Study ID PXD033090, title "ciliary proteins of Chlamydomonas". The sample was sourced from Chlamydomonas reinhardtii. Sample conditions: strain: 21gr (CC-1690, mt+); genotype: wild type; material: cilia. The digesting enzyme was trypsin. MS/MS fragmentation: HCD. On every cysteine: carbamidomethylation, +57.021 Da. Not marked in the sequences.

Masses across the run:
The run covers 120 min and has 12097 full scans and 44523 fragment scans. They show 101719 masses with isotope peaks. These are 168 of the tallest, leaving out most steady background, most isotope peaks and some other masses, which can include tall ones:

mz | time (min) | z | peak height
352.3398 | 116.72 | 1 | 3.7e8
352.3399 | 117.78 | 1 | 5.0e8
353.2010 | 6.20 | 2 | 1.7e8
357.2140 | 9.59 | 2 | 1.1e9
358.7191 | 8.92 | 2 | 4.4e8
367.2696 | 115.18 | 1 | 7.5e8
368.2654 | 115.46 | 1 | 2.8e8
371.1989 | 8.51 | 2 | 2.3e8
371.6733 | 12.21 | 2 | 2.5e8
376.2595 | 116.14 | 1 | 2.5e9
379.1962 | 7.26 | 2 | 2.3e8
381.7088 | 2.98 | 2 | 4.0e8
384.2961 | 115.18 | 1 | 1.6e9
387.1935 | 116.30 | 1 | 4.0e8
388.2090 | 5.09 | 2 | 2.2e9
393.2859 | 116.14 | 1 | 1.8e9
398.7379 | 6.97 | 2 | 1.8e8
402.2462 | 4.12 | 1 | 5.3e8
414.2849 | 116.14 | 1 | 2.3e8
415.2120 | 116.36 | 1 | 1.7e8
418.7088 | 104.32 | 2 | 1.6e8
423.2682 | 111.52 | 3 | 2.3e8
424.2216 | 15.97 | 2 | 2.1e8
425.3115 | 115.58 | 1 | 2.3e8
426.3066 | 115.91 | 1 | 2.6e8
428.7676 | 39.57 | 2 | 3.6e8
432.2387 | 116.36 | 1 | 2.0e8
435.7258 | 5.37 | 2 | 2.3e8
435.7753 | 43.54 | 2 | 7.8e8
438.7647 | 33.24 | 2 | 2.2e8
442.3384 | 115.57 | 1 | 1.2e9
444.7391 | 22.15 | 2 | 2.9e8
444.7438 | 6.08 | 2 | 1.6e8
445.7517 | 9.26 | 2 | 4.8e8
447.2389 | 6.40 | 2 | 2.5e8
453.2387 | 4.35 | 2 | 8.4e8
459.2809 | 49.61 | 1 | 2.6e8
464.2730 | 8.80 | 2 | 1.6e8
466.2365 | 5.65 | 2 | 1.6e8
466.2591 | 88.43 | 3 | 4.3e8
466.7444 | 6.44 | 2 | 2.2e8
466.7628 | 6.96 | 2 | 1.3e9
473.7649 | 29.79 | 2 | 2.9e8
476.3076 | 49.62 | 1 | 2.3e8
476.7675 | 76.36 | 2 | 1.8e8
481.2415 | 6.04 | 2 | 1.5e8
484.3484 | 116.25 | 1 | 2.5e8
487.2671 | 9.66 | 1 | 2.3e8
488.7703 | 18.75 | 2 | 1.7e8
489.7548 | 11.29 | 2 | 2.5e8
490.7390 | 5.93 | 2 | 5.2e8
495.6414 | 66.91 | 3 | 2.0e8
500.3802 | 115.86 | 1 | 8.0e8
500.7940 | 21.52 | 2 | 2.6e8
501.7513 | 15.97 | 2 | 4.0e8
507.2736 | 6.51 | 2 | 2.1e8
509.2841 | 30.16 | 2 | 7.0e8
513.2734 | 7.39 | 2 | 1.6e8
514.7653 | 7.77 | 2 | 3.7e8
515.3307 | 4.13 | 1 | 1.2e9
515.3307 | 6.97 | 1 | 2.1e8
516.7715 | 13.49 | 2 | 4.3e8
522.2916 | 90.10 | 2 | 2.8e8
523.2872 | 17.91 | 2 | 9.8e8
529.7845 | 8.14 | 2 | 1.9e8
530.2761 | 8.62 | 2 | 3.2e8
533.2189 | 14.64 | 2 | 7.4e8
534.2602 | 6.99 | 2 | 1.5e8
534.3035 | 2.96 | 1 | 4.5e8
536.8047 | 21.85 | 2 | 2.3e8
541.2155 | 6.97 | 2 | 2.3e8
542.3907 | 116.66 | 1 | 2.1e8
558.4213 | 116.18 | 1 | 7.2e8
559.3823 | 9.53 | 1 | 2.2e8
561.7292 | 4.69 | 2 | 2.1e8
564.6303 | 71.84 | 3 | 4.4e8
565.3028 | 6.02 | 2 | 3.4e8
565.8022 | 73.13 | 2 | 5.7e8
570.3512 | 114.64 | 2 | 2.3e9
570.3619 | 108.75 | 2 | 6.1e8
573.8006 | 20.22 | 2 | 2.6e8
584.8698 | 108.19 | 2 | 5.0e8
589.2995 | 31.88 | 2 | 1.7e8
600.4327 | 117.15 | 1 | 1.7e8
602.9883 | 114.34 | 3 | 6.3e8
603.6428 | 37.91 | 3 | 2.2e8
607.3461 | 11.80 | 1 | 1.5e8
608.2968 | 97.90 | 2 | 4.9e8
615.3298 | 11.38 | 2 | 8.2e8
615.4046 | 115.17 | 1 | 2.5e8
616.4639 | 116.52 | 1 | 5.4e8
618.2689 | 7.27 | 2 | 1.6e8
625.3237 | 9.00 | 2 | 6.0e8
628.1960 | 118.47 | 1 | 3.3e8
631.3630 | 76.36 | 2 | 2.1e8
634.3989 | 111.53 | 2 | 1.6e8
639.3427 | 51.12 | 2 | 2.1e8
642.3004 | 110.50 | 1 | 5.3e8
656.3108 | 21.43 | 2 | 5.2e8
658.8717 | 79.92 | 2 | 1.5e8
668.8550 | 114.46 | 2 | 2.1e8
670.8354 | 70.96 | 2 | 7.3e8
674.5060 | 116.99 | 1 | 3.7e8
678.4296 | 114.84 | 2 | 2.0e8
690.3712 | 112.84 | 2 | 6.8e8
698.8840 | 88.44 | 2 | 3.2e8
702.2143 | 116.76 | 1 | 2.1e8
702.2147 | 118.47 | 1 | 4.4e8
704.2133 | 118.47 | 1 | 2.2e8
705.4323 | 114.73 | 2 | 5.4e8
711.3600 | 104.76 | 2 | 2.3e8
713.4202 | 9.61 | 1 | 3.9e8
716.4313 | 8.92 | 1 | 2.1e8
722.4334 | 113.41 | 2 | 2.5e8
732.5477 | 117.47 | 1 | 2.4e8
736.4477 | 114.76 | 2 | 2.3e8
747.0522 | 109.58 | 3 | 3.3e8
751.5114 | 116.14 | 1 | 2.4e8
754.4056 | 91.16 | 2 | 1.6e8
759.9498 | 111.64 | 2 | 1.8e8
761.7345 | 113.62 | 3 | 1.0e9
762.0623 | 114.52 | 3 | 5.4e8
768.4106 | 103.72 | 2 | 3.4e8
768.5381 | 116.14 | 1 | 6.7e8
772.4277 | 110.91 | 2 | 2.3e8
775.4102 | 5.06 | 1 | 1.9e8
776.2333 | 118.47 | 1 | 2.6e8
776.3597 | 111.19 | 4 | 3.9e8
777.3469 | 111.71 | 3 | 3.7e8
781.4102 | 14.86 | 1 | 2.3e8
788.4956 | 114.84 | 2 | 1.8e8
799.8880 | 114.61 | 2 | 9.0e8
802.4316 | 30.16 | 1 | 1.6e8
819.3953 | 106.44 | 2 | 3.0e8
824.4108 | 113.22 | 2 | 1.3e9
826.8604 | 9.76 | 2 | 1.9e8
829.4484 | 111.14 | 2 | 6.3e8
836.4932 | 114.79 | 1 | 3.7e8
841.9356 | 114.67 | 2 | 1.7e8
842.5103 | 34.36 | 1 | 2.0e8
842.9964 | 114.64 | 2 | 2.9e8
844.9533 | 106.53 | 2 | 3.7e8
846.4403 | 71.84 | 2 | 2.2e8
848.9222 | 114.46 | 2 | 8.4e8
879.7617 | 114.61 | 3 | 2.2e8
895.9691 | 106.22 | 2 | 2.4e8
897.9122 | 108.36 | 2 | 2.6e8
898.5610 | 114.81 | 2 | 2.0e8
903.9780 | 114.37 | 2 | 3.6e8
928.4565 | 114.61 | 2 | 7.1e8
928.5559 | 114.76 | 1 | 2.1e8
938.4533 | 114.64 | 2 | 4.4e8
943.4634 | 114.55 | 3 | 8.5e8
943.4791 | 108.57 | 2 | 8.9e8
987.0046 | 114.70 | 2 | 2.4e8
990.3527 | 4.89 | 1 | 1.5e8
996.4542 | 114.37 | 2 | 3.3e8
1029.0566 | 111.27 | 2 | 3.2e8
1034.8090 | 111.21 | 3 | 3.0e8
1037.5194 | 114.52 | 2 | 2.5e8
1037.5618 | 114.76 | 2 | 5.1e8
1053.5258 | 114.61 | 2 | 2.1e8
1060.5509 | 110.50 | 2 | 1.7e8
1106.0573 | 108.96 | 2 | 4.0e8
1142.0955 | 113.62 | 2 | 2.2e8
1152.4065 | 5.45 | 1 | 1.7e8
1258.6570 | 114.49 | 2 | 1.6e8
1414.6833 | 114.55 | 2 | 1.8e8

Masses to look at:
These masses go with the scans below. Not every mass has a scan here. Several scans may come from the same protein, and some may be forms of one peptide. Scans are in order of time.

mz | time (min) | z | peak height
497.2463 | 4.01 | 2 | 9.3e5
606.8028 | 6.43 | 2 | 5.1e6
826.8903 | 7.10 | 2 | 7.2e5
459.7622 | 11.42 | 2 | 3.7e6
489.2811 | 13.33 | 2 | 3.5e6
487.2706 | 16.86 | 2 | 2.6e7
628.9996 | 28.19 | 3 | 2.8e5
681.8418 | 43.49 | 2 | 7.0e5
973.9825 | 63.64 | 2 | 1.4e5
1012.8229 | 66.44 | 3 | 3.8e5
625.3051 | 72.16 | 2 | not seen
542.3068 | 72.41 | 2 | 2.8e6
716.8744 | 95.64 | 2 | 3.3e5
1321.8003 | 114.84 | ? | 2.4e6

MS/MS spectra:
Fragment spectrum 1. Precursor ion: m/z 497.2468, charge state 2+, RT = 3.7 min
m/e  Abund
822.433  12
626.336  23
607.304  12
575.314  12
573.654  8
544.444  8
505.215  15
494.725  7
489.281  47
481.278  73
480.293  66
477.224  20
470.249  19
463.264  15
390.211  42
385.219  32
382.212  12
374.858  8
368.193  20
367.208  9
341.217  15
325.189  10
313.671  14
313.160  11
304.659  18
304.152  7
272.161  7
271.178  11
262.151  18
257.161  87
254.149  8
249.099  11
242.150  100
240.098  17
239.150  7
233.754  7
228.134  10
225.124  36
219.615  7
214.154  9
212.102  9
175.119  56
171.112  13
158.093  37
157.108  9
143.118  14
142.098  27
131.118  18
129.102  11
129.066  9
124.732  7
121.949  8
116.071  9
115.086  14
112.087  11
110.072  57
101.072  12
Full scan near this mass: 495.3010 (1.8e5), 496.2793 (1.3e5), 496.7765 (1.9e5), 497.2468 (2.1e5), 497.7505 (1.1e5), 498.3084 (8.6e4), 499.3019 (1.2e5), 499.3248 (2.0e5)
Interpreted peaks: 175.119 y1 +R, 262.151 y2 +S, 390.211 y3 +Q, 489.281 y4 +V, 626.336 y5 +H, 313.671 y5(2+), 240.098 b2 +(pyro)-QQ, 505.215 b4 +QH, 157.108 y1-18, 158.093 y1-17, 212.102 a2, 477.224 a4, 101.072 imm Q, 110.072 imm H, 112.087 imm R-17
Call: (pyro)-QQQHVQSR
Conf.: confident
Next best: none in contention
Protein: Uncharacterized protein (CHLRE_03g185150v5, A8IRJ4)

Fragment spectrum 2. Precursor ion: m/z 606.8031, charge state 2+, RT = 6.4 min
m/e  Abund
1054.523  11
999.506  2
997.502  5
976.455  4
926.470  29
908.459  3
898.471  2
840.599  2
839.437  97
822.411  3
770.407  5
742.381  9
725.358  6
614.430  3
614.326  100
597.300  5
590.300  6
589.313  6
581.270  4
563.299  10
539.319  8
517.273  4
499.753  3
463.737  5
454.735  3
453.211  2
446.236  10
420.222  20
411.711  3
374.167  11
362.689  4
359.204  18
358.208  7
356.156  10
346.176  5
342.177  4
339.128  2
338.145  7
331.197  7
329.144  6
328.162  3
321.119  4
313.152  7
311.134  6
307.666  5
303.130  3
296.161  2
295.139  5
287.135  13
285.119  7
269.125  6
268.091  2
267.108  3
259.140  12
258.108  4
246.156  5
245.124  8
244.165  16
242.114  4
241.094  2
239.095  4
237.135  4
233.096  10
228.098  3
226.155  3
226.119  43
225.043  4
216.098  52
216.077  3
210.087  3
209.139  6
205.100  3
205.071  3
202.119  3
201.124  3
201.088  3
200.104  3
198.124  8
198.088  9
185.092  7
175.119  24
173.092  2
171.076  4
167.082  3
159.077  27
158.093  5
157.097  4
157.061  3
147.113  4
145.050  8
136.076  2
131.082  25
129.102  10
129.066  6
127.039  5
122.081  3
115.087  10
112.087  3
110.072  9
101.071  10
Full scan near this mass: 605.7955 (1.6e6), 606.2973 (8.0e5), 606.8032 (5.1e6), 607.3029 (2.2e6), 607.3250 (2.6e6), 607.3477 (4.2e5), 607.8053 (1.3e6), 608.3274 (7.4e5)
Interpreted peaks: 175.119 y1 +R, 359.204 y3 +PS, 446.236 y4 +S, 517.273 y5 +A, 614.326 y6 +P, 307.666 y6(2+), 742.381 y7 +Q, 839.437 y8 +P, 420.222 y8(2+), 926.470 y9 +S, 463.737 y9(2+), 997.502 y10 +A, 1054.523 y11 +G, 159.077 b2 +SA, 216.098 b3 +G, 287.135 b4 +A, 374.167 b5 +S, 158.093 y1-17, 245.124 y2-17, 342.177 y3-17, 597.300 y6-17, 725.358 y7-17, 362.689 y7-18(2+), 822.411 y8-17, 411.711 y8-17(2+), 908.459 y9-18, 454.735 y9-18(2+), 198.088 b3-18, 269.125 b4-18, 356.156 b5-18, 453.211 b6-18, 581.270 b7-18, 131.082 a2, 259.140 a4, 129.066 AG internal, 157.097 SP-28 internal, 167.082 SP-18 internal, 185.092 SP internal, 198.124 PQ-28 internal, 200.104 AGA internal, 226.119 PQ internal, 295.139 SPQ-18 internal, 313.152 SPQ internal, 101.071 imm Q, 112.087 imm R-17
Call: SAGASPQPASPSR
Conf.: confident
Next best: none in contention
Protein: Uncharacterized protein (CHLRE_03g185150v5, A8IRJ4)

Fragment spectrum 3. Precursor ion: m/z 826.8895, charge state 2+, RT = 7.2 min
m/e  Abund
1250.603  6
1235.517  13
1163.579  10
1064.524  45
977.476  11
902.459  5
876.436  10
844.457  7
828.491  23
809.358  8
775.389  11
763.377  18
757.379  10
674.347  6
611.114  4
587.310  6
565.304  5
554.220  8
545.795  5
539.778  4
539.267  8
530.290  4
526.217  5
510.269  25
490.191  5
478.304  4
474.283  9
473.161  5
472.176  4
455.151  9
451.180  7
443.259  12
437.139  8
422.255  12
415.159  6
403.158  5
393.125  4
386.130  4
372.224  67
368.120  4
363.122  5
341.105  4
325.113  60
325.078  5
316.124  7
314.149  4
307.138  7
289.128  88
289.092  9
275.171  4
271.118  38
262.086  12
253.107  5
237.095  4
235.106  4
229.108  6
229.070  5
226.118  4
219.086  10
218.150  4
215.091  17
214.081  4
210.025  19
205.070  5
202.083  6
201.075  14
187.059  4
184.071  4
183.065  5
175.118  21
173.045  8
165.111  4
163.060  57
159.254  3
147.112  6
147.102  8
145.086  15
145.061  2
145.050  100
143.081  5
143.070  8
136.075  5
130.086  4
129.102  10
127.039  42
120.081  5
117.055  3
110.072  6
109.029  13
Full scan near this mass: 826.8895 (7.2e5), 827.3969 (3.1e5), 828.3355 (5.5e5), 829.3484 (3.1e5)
Interpreted peaks: 147.112 y1 +K, 218.150 y2 +A, 275.171 y3 +G, 372.224 y4 +P, 443.259 y5 +A, 530.290 y6 +S, 587.310 y7 +G, 674.347 y8 +S, 775.389 y9 +T, 876.436 y10 +T, 977.476 y11 +T, 1064.524 y12 +S, 1163.579 y13 +V, 1250.603 y14 +S, 403.158 b5, 490.191 b6 +S, 129.102 y1-18, 130.086 y1-17, 757.379 y9-18, 214.081 b3-18, 386.130 b5-17, 472.176 b6-18, 473.161 b6-17, 184.071 SGG-18 internal, 202.083 SGG internal, 226.118 APG internal, 316.124 SGGN internal
Call: SSGGNSVSTTTSGSAPGAK
Conf.: confident
Next best: none in contention
Protein: EF-hand domain-containing protein (CHLRE_01g036150v5, A0A2K3E723)

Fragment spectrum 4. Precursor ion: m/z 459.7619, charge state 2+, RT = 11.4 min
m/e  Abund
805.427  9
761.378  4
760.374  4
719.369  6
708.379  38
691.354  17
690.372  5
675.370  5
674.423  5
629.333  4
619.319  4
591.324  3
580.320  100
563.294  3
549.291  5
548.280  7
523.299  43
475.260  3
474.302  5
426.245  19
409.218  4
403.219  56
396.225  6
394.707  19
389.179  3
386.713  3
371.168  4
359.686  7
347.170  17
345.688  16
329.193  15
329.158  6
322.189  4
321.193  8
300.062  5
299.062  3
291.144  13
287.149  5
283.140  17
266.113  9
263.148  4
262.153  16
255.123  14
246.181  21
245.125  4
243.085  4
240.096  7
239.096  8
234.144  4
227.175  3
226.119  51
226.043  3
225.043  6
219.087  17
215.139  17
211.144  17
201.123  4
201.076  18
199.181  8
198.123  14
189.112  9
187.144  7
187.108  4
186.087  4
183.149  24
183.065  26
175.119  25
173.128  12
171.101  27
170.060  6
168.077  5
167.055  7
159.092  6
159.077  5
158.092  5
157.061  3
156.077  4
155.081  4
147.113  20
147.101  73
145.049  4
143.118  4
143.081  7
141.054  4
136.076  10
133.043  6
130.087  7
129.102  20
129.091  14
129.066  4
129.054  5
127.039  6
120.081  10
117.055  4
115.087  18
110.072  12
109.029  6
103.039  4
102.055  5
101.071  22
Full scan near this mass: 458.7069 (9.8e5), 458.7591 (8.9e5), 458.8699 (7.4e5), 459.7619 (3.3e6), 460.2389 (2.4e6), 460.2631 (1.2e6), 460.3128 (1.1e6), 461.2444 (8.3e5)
Interpreted peaks: 175.119 y1 +R, 329.193 y3 +PG, 426.245 y4 +P, 523.299 y5 +P, 262.153 y5(2+), 580.320 y6 +G, 708.379 y7 +Q, 805.427 y8 +P, 403.219 y8(2+), 211.144 b2 +LP, 396.225 b4 +QG, 158.092 y1-17, 409.218 y4-17, 563.294 y6-17, 691.354 y7-17, 394.707 y8-17(2+), 321.193 b3-18, 183.149 a2, 283.140 PQG internal, 101.071 imm Q
Call: LPQGPPPGR
Conf.: confident
Next best: none in contention
Protein: Uncharacterized protein (CHLRE_13g603850v5, A0A2K3D1B5)

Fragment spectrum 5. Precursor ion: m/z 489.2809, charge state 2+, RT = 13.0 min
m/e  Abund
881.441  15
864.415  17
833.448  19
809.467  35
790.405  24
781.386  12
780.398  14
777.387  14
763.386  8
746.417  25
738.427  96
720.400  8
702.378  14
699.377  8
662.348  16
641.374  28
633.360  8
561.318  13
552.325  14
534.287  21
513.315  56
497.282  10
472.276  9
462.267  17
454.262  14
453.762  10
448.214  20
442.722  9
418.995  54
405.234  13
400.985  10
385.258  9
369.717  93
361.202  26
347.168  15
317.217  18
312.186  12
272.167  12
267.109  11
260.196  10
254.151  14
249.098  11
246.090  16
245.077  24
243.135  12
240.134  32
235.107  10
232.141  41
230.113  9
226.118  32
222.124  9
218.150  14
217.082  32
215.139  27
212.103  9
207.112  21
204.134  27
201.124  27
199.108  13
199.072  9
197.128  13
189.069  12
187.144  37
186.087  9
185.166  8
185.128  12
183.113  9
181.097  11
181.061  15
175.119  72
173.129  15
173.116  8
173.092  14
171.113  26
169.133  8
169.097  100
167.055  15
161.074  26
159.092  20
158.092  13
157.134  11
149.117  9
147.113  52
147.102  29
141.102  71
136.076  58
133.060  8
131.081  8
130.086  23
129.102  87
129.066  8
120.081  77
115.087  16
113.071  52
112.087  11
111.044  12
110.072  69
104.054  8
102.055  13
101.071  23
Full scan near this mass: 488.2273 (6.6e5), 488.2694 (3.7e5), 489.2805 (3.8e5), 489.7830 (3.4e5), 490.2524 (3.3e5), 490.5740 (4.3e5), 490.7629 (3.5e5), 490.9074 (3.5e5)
Interpreted peaks: 175.119 y1 +R, 385.258 y3 +PL, 513.315 y5 +GA, 641.374 y6 +Q, 738.427 y7 +P, 369.717 y7(2+), 809.467 y8 +A, 405.234 y8(2+), 453.762 y9(2+) +P, 169.097 b2 +AP, 240.134 b3 +A, 158.092 y1-17, 361.202 y7-17(2+), 222.124 b3-18, 141.102 a2, 226.118 GAP internal, 101.071 imm Q, 112.087 imm R-17
Call: APAPQGAPLR
Conf.: confident
Next best: none in contention
Protein: Uncharacterized protein (CHLRE_13g603850v5, A0A2K3D1B5)

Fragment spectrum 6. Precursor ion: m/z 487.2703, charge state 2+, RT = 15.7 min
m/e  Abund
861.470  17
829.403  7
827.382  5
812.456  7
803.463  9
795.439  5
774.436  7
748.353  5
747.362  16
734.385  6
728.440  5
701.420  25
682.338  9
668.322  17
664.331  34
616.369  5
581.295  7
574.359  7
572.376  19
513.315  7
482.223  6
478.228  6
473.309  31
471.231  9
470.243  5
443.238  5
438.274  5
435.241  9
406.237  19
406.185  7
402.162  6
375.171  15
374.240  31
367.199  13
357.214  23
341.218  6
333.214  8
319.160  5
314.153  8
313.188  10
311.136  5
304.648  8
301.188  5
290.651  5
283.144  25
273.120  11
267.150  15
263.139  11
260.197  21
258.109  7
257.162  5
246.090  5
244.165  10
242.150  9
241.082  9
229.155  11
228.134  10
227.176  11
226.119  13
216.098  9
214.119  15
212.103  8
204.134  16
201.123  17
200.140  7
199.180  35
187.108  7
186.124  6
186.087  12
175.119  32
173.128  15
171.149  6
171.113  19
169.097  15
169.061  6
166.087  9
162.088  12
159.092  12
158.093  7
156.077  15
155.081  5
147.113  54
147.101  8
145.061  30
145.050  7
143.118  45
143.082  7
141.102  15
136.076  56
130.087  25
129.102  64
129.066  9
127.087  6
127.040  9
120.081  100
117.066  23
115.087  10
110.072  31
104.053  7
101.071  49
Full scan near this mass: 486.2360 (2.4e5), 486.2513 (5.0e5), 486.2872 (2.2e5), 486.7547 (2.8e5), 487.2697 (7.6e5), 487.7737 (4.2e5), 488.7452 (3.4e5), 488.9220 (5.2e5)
Interpreted peaks: 147.113 y1 +K, 204.134 y2 +G, 319.160 y3 +D, 747.362 y7, 227.176 b2 +LL, 341.218 b3 +N, 129.102 y1-18, 130.087 y1-17, 186.124 y2-18, 187.108 y2-17, 199.180 a2
Call: LLNTNVDGK
Conf.: tentative
Next best: none in contention
Protein: Small ribosomal subunit protein uS13 (RPS18, P49202), if the peptide is right

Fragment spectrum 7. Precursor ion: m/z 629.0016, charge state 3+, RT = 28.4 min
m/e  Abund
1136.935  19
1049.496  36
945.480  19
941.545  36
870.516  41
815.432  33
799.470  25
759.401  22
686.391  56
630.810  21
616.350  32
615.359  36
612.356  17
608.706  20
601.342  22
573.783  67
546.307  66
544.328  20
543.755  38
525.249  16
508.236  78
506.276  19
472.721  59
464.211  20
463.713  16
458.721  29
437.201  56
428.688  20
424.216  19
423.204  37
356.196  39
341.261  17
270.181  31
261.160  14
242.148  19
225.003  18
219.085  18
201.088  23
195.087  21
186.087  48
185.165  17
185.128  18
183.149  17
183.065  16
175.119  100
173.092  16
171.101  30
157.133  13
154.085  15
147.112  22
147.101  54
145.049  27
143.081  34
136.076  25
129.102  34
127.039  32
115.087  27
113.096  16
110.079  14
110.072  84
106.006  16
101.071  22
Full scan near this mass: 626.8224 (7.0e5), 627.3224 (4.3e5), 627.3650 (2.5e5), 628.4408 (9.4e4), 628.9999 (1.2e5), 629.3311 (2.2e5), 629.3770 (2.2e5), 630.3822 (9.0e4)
Interpreted peaks: 175.119 y1 +R, 544.328 y4 +LQQ, 615.359 y5 +A, 686.391 y6 +A, 799.470 y7 +L, 870.516 y8 +A, 941.545 y9 +A, 143.081 b2 +AA, 437.201 b8(2+), 472.721 b9(2+) +A, 508.236 b10(2+) +A, 543.755 b11(2+) +A, 428.688 b8-17(2+), 463.713 b9-18(2+), 464.211 b9-17(2+), 115.087 a2, 101.071 imm Q, 110.072 imm H
Call: AAQQHEAHAAALAALQQR
Conf.: confident
Next best: none in contention
Protein: EF-hand domain-containing protein (CHLRE_01g036150v5, A0A2K3E723)

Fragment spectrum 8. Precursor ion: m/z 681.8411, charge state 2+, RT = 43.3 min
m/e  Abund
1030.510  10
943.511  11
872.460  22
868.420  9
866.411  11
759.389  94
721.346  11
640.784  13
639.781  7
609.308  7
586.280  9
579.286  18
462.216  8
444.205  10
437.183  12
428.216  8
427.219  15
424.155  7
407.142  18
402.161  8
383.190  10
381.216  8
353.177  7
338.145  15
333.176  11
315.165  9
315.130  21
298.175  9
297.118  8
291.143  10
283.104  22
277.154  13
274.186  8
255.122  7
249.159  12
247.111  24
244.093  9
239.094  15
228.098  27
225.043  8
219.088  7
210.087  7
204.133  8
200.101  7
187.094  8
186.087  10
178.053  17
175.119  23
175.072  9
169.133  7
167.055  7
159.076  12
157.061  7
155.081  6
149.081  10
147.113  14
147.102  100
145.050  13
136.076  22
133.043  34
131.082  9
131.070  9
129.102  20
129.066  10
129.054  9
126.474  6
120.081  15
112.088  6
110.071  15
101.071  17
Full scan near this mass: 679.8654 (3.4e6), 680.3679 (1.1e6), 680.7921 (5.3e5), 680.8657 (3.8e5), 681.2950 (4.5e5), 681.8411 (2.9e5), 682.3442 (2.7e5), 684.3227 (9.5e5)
Interpreted peaks: 147.113 y1 +K, 204.133 y2 +G, 333.176 y3 +E, 462.216 y4 +E, 759.389 y7 +PSL, 872.460 y8 +L, 943.511 y9 +A, 159.076 b2 +AS, 1030.510 b11, 129.102 y1-18, 315.165 y3-18, 444.205 y4-18, 228.098 b3-18, 315.130 b4-18, 402.161 b5-18, 586.280 b7-18, 131.082 a2, 298.175 LPS internal, 427.219 PSLE internal
Call: ASSSSALPSLEEGK
Conf.: confident
Next best: none in contention
Protein: Uncharacterized protein (CHLRE_03g185150v5, A8IRJ4)

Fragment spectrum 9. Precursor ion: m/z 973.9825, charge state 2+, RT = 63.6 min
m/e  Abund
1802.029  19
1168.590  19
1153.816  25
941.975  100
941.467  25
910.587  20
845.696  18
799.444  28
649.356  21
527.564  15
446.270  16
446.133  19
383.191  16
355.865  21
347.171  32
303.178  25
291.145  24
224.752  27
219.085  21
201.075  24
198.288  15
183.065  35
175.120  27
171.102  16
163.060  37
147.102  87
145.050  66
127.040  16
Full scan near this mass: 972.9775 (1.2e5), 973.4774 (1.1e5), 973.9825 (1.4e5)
Interpreted peaks: none
Call: no peptide assigned

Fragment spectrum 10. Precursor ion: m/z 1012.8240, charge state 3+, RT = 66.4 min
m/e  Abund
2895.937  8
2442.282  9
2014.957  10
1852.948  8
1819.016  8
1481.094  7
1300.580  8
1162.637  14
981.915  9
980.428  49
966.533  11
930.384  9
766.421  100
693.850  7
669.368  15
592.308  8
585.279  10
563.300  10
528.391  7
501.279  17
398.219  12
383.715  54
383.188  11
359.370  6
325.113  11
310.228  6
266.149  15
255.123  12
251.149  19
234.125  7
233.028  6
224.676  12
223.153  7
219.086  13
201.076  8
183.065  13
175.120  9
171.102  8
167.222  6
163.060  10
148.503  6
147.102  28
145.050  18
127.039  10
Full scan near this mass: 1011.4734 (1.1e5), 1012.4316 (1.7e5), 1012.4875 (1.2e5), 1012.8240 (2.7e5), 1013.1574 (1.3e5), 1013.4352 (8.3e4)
Interpreted peaks: 175.120 y1 +R, 501.279 y5, 669.368 y7 +PA, 766.421 y8 +P, 383.715 y8(2+), 966.533 y10 +SL, 1162.637 y12 +PV, 1300.580 b14, 266.149 PPA internal
Call: SSRPNTSGGGAAEQQGSGDEPVSLPPAPGATR picked at isotope +1
Conf.: tentative
Next best: none in contention
Protein: Uncharacterized protein (CHLRE_03g185150v5, A8IRJ4), if the peptide is right

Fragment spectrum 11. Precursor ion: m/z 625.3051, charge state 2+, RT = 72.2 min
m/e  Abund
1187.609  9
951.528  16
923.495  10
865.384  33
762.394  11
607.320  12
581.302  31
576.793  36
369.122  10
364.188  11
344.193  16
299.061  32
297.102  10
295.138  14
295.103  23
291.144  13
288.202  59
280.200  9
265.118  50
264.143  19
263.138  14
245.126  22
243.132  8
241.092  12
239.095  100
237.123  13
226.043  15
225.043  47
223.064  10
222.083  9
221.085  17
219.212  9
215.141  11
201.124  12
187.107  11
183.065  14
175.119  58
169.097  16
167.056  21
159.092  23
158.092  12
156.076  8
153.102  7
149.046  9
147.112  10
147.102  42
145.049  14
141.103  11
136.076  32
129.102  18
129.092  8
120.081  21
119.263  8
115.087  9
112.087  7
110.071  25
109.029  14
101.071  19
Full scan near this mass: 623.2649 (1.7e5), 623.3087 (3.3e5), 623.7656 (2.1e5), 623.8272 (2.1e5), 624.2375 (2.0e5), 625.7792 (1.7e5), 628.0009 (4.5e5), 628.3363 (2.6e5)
Interpreted peaks: none
Call: no confident match

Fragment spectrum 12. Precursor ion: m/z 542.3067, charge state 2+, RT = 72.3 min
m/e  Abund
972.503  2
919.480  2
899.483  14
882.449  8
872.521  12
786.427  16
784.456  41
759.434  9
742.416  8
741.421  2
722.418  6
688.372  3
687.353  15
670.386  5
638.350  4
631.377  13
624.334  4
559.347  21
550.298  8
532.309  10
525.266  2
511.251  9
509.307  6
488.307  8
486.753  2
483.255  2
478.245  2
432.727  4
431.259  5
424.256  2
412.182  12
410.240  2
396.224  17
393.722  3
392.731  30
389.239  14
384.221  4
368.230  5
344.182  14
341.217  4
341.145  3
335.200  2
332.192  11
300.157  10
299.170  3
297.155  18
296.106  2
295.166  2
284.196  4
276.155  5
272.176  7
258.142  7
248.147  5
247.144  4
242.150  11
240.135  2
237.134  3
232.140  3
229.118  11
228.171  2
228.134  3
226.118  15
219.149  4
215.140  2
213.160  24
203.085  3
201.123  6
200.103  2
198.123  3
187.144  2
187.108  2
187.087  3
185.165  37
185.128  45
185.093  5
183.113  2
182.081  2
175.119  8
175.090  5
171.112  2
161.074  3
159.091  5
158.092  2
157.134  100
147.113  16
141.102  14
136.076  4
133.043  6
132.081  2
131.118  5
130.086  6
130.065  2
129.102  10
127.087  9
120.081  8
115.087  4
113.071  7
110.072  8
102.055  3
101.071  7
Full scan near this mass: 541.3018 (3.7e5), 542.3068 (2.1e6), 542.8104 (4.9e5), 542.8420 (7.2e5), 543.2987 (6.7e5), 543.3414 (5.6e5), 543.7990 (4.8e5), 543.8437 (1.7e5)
Interpreted peaks: 147.113 y1 +K, 276.155 y2 +E, 389.239 y3 +L, 488.307 y4 +V, 559.347 y5 +A, 784.456 y7 +PQ, 392.731 y7(2+), 899.483 y8 +D, 185.128 b2 +AL, 300.157 b3 +D, 525.266 b5 +PQ, 129.102 y1-18, 130.086 y1-17, 258.142 y2-18, 335.200 y6-18(2+), 384.221 y7-17(2+), 882.449 y8-17, 919.480 b9-18, 157.134 a2, 284.196 AVL internal, 297.155 PQA internal, 299.170 QAV internal, 341.145 DPQ internal, 396.224 PQAV internal, 412.182 DPQA internal, 509.307 PQAVL internal, 638.350 PQAVLE internal, 101.071 imm Q, 102.055 imm E
Call: ALDPQAVLEK
Conf.: confident
Next best: none in contention
Protein: Putative copper chaperone (Atx1, Q9FYV4)
Further peaks fit a co-eluting peptide: LVIQVTVGQK [z=2] - 213.160 b2, 332.192 y3, 431.259 y4, 532.309 y5, 631.377 y6, 759.434 y7, 872.521 y8

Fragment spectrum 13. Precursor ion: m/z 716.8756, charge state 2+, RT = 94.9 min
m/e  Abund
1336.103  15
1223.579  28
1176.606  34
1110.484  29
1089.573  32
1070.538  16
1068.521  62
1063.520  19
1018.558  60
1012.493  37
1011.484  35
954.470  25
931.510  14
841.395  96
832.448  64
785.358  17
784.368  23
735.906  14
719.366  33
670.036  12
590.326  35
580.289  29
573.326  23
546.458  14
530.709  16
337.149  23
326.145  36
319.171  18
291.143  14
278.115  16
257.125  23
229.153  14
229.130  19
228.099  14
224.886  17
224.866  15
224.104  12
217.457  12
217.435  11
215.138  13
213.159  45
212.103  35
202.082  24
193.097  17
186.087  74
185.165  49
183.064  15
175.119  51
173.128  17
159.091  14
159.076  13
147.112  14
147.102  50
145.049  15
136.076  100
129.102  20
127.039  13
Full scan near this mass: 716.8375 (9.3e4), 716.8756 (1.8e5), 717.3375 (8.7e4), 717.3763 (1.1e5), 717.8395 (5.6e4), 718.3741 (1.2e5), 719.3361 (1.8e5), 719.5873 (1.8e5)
Interpreted peaks: 175.119 y1 +R, 319.171 y3 +GS, 590.326 y6 +SAL, 719.366 y7 +E, 832.448 y8 +L, 931.510 y9 +V, 1018.558 y10 +S, 1089.573 y11 +A, 1176.606 y12 +S, 186.087 b3 +GGA, 257.125 b4 +A, 326.145 b5-18, 229.130 a4
Call: GGAASASVLESALGSR
Conf.: confident
Next best: none in contention
Protein: Uncharacterized protein (CHLRE_02g085000v5, A0A2K3E0U1)

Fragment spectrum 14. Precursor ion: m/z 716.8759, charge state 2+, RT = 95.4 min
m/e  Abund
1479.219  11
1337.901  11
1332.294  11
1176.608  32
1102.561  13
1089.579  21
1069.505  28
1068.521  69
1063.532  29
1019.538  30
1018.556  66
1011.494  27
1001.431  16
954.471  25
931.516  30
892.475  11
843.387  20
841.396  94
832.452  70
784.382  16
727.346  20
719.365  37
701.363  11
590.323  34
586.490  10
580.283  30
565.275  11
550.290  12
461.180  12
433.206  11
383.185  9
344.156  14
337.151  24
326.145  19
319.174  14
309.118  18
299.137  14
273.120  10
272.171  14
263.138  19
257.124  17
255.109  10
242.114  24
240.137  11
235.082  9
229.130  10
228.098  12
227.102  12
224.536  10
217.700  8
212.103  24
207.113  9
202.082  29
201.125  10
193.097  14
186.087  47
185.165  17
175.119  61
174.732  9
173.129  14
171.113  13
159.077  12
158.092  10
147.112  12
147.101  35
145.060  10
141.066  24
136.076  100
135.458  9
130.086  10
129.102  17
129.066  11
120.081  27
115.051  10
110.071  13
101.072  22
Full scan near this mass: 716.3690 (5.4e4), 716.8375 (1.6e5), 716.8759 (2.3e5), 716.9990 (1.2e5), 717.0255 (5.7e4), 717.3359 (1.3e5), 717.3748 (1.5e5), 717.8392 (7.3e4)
The same precursor as scan 13. Recurring here: that scan's y3, y6, y7, y8, y9, y10, y11 and y12.
Interpreted peaks: 175.119 y1 +R, 319.174 y3 +GS, 590.323 y6 +SAL, 719.365 y7 +E, 832.452 y8 +L, 931.516 y9 +V, 1018.556 y10 +S, 1089.579 y11 +A, 1176.608 y12 +S, 115.051 b2 +GG, 186.087 b3 +A, 257.124 b4 +A, 344.156 b5 +S, 701.363 y7-18, 326.145 b5-18, 158.092 a3, 229.130 a4
Call: GGAASASVLESALGSR
Conf.: confident
Next best: none in contention
Protein: Uncharacterized protein (CHLRE_02g085000v5, A0A2K3E0U1)

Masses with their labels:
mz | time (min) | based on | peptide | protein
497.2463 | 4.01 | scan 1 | (pyro)-QQQHVQSR | Uncharacterized protein (A8IRJ4)
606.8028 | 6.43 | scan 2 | SAGASPQPASPSR | Uncharacterized protein (A8IRJ4)
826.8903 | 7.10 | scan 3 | SSGGNSVSTTTSGSAPGAK | EF-hand domain-containing protein (A0A2K3E723)
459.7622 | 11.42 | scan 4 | LPQGPPPGR | Uncharacterized protein (A0A2K3D1B5)
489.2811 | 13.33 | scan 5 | APAPQGAPLR | Uncharacterized protein (A0A2K3D1B5)
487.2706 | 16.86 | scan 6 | LLNTNVDGK (uncertain) | RPS18, if the peptide is right
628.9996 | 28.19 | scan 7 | AAQQHEAHAAALAALQQR | EF-hand domain-containing protein (A0A2K3E723)
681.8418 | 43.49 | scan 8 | ASSSSALPSLEEGK | Uncharacterized protein (A8IRJ4)
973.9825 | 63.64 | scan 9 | no label | -
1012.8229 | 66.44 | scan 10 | SSRPNTSGGGAAEQQGSGDEPVSLPPAPGATR picked at isotope +1 (uncertain) | Uncharacterized protein (A8IRJ4), if the peptide is right
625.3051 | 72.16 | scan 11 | no label | -
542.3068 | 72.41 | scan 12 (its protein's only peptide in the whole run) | ALDPQAVLEK | Atx1 (rests on one peptide)
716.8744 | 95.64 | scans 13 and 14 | GGAASASVLESALGSR | Uncharacterized protein (A0A2K3E0U1)
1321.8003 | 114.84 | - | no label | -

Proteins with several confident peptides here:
- Scans 1, 2 and 8: 3 peptides of Uncharacterized protein (CHLRE_03g185150v5, A8IRJ4). These scans cover residues 64-77, 162-174 and 281-288 of its 344 residues. Scan 10 may belong here too.
- Scans 3 and 7: 2 peptides of EF-hand domain-containing protein (CHLRE_01g036150v5, A0A2K3E723). These scans cover residues 235-253 and 304-321 of its 854 residues.
- Scans 4 and 5: 2 peptides of Uncharacterized protein (CHLRE_13g603850v5, A0A2K3D1B5). These scans cover residues 135-153 of its 343 residues.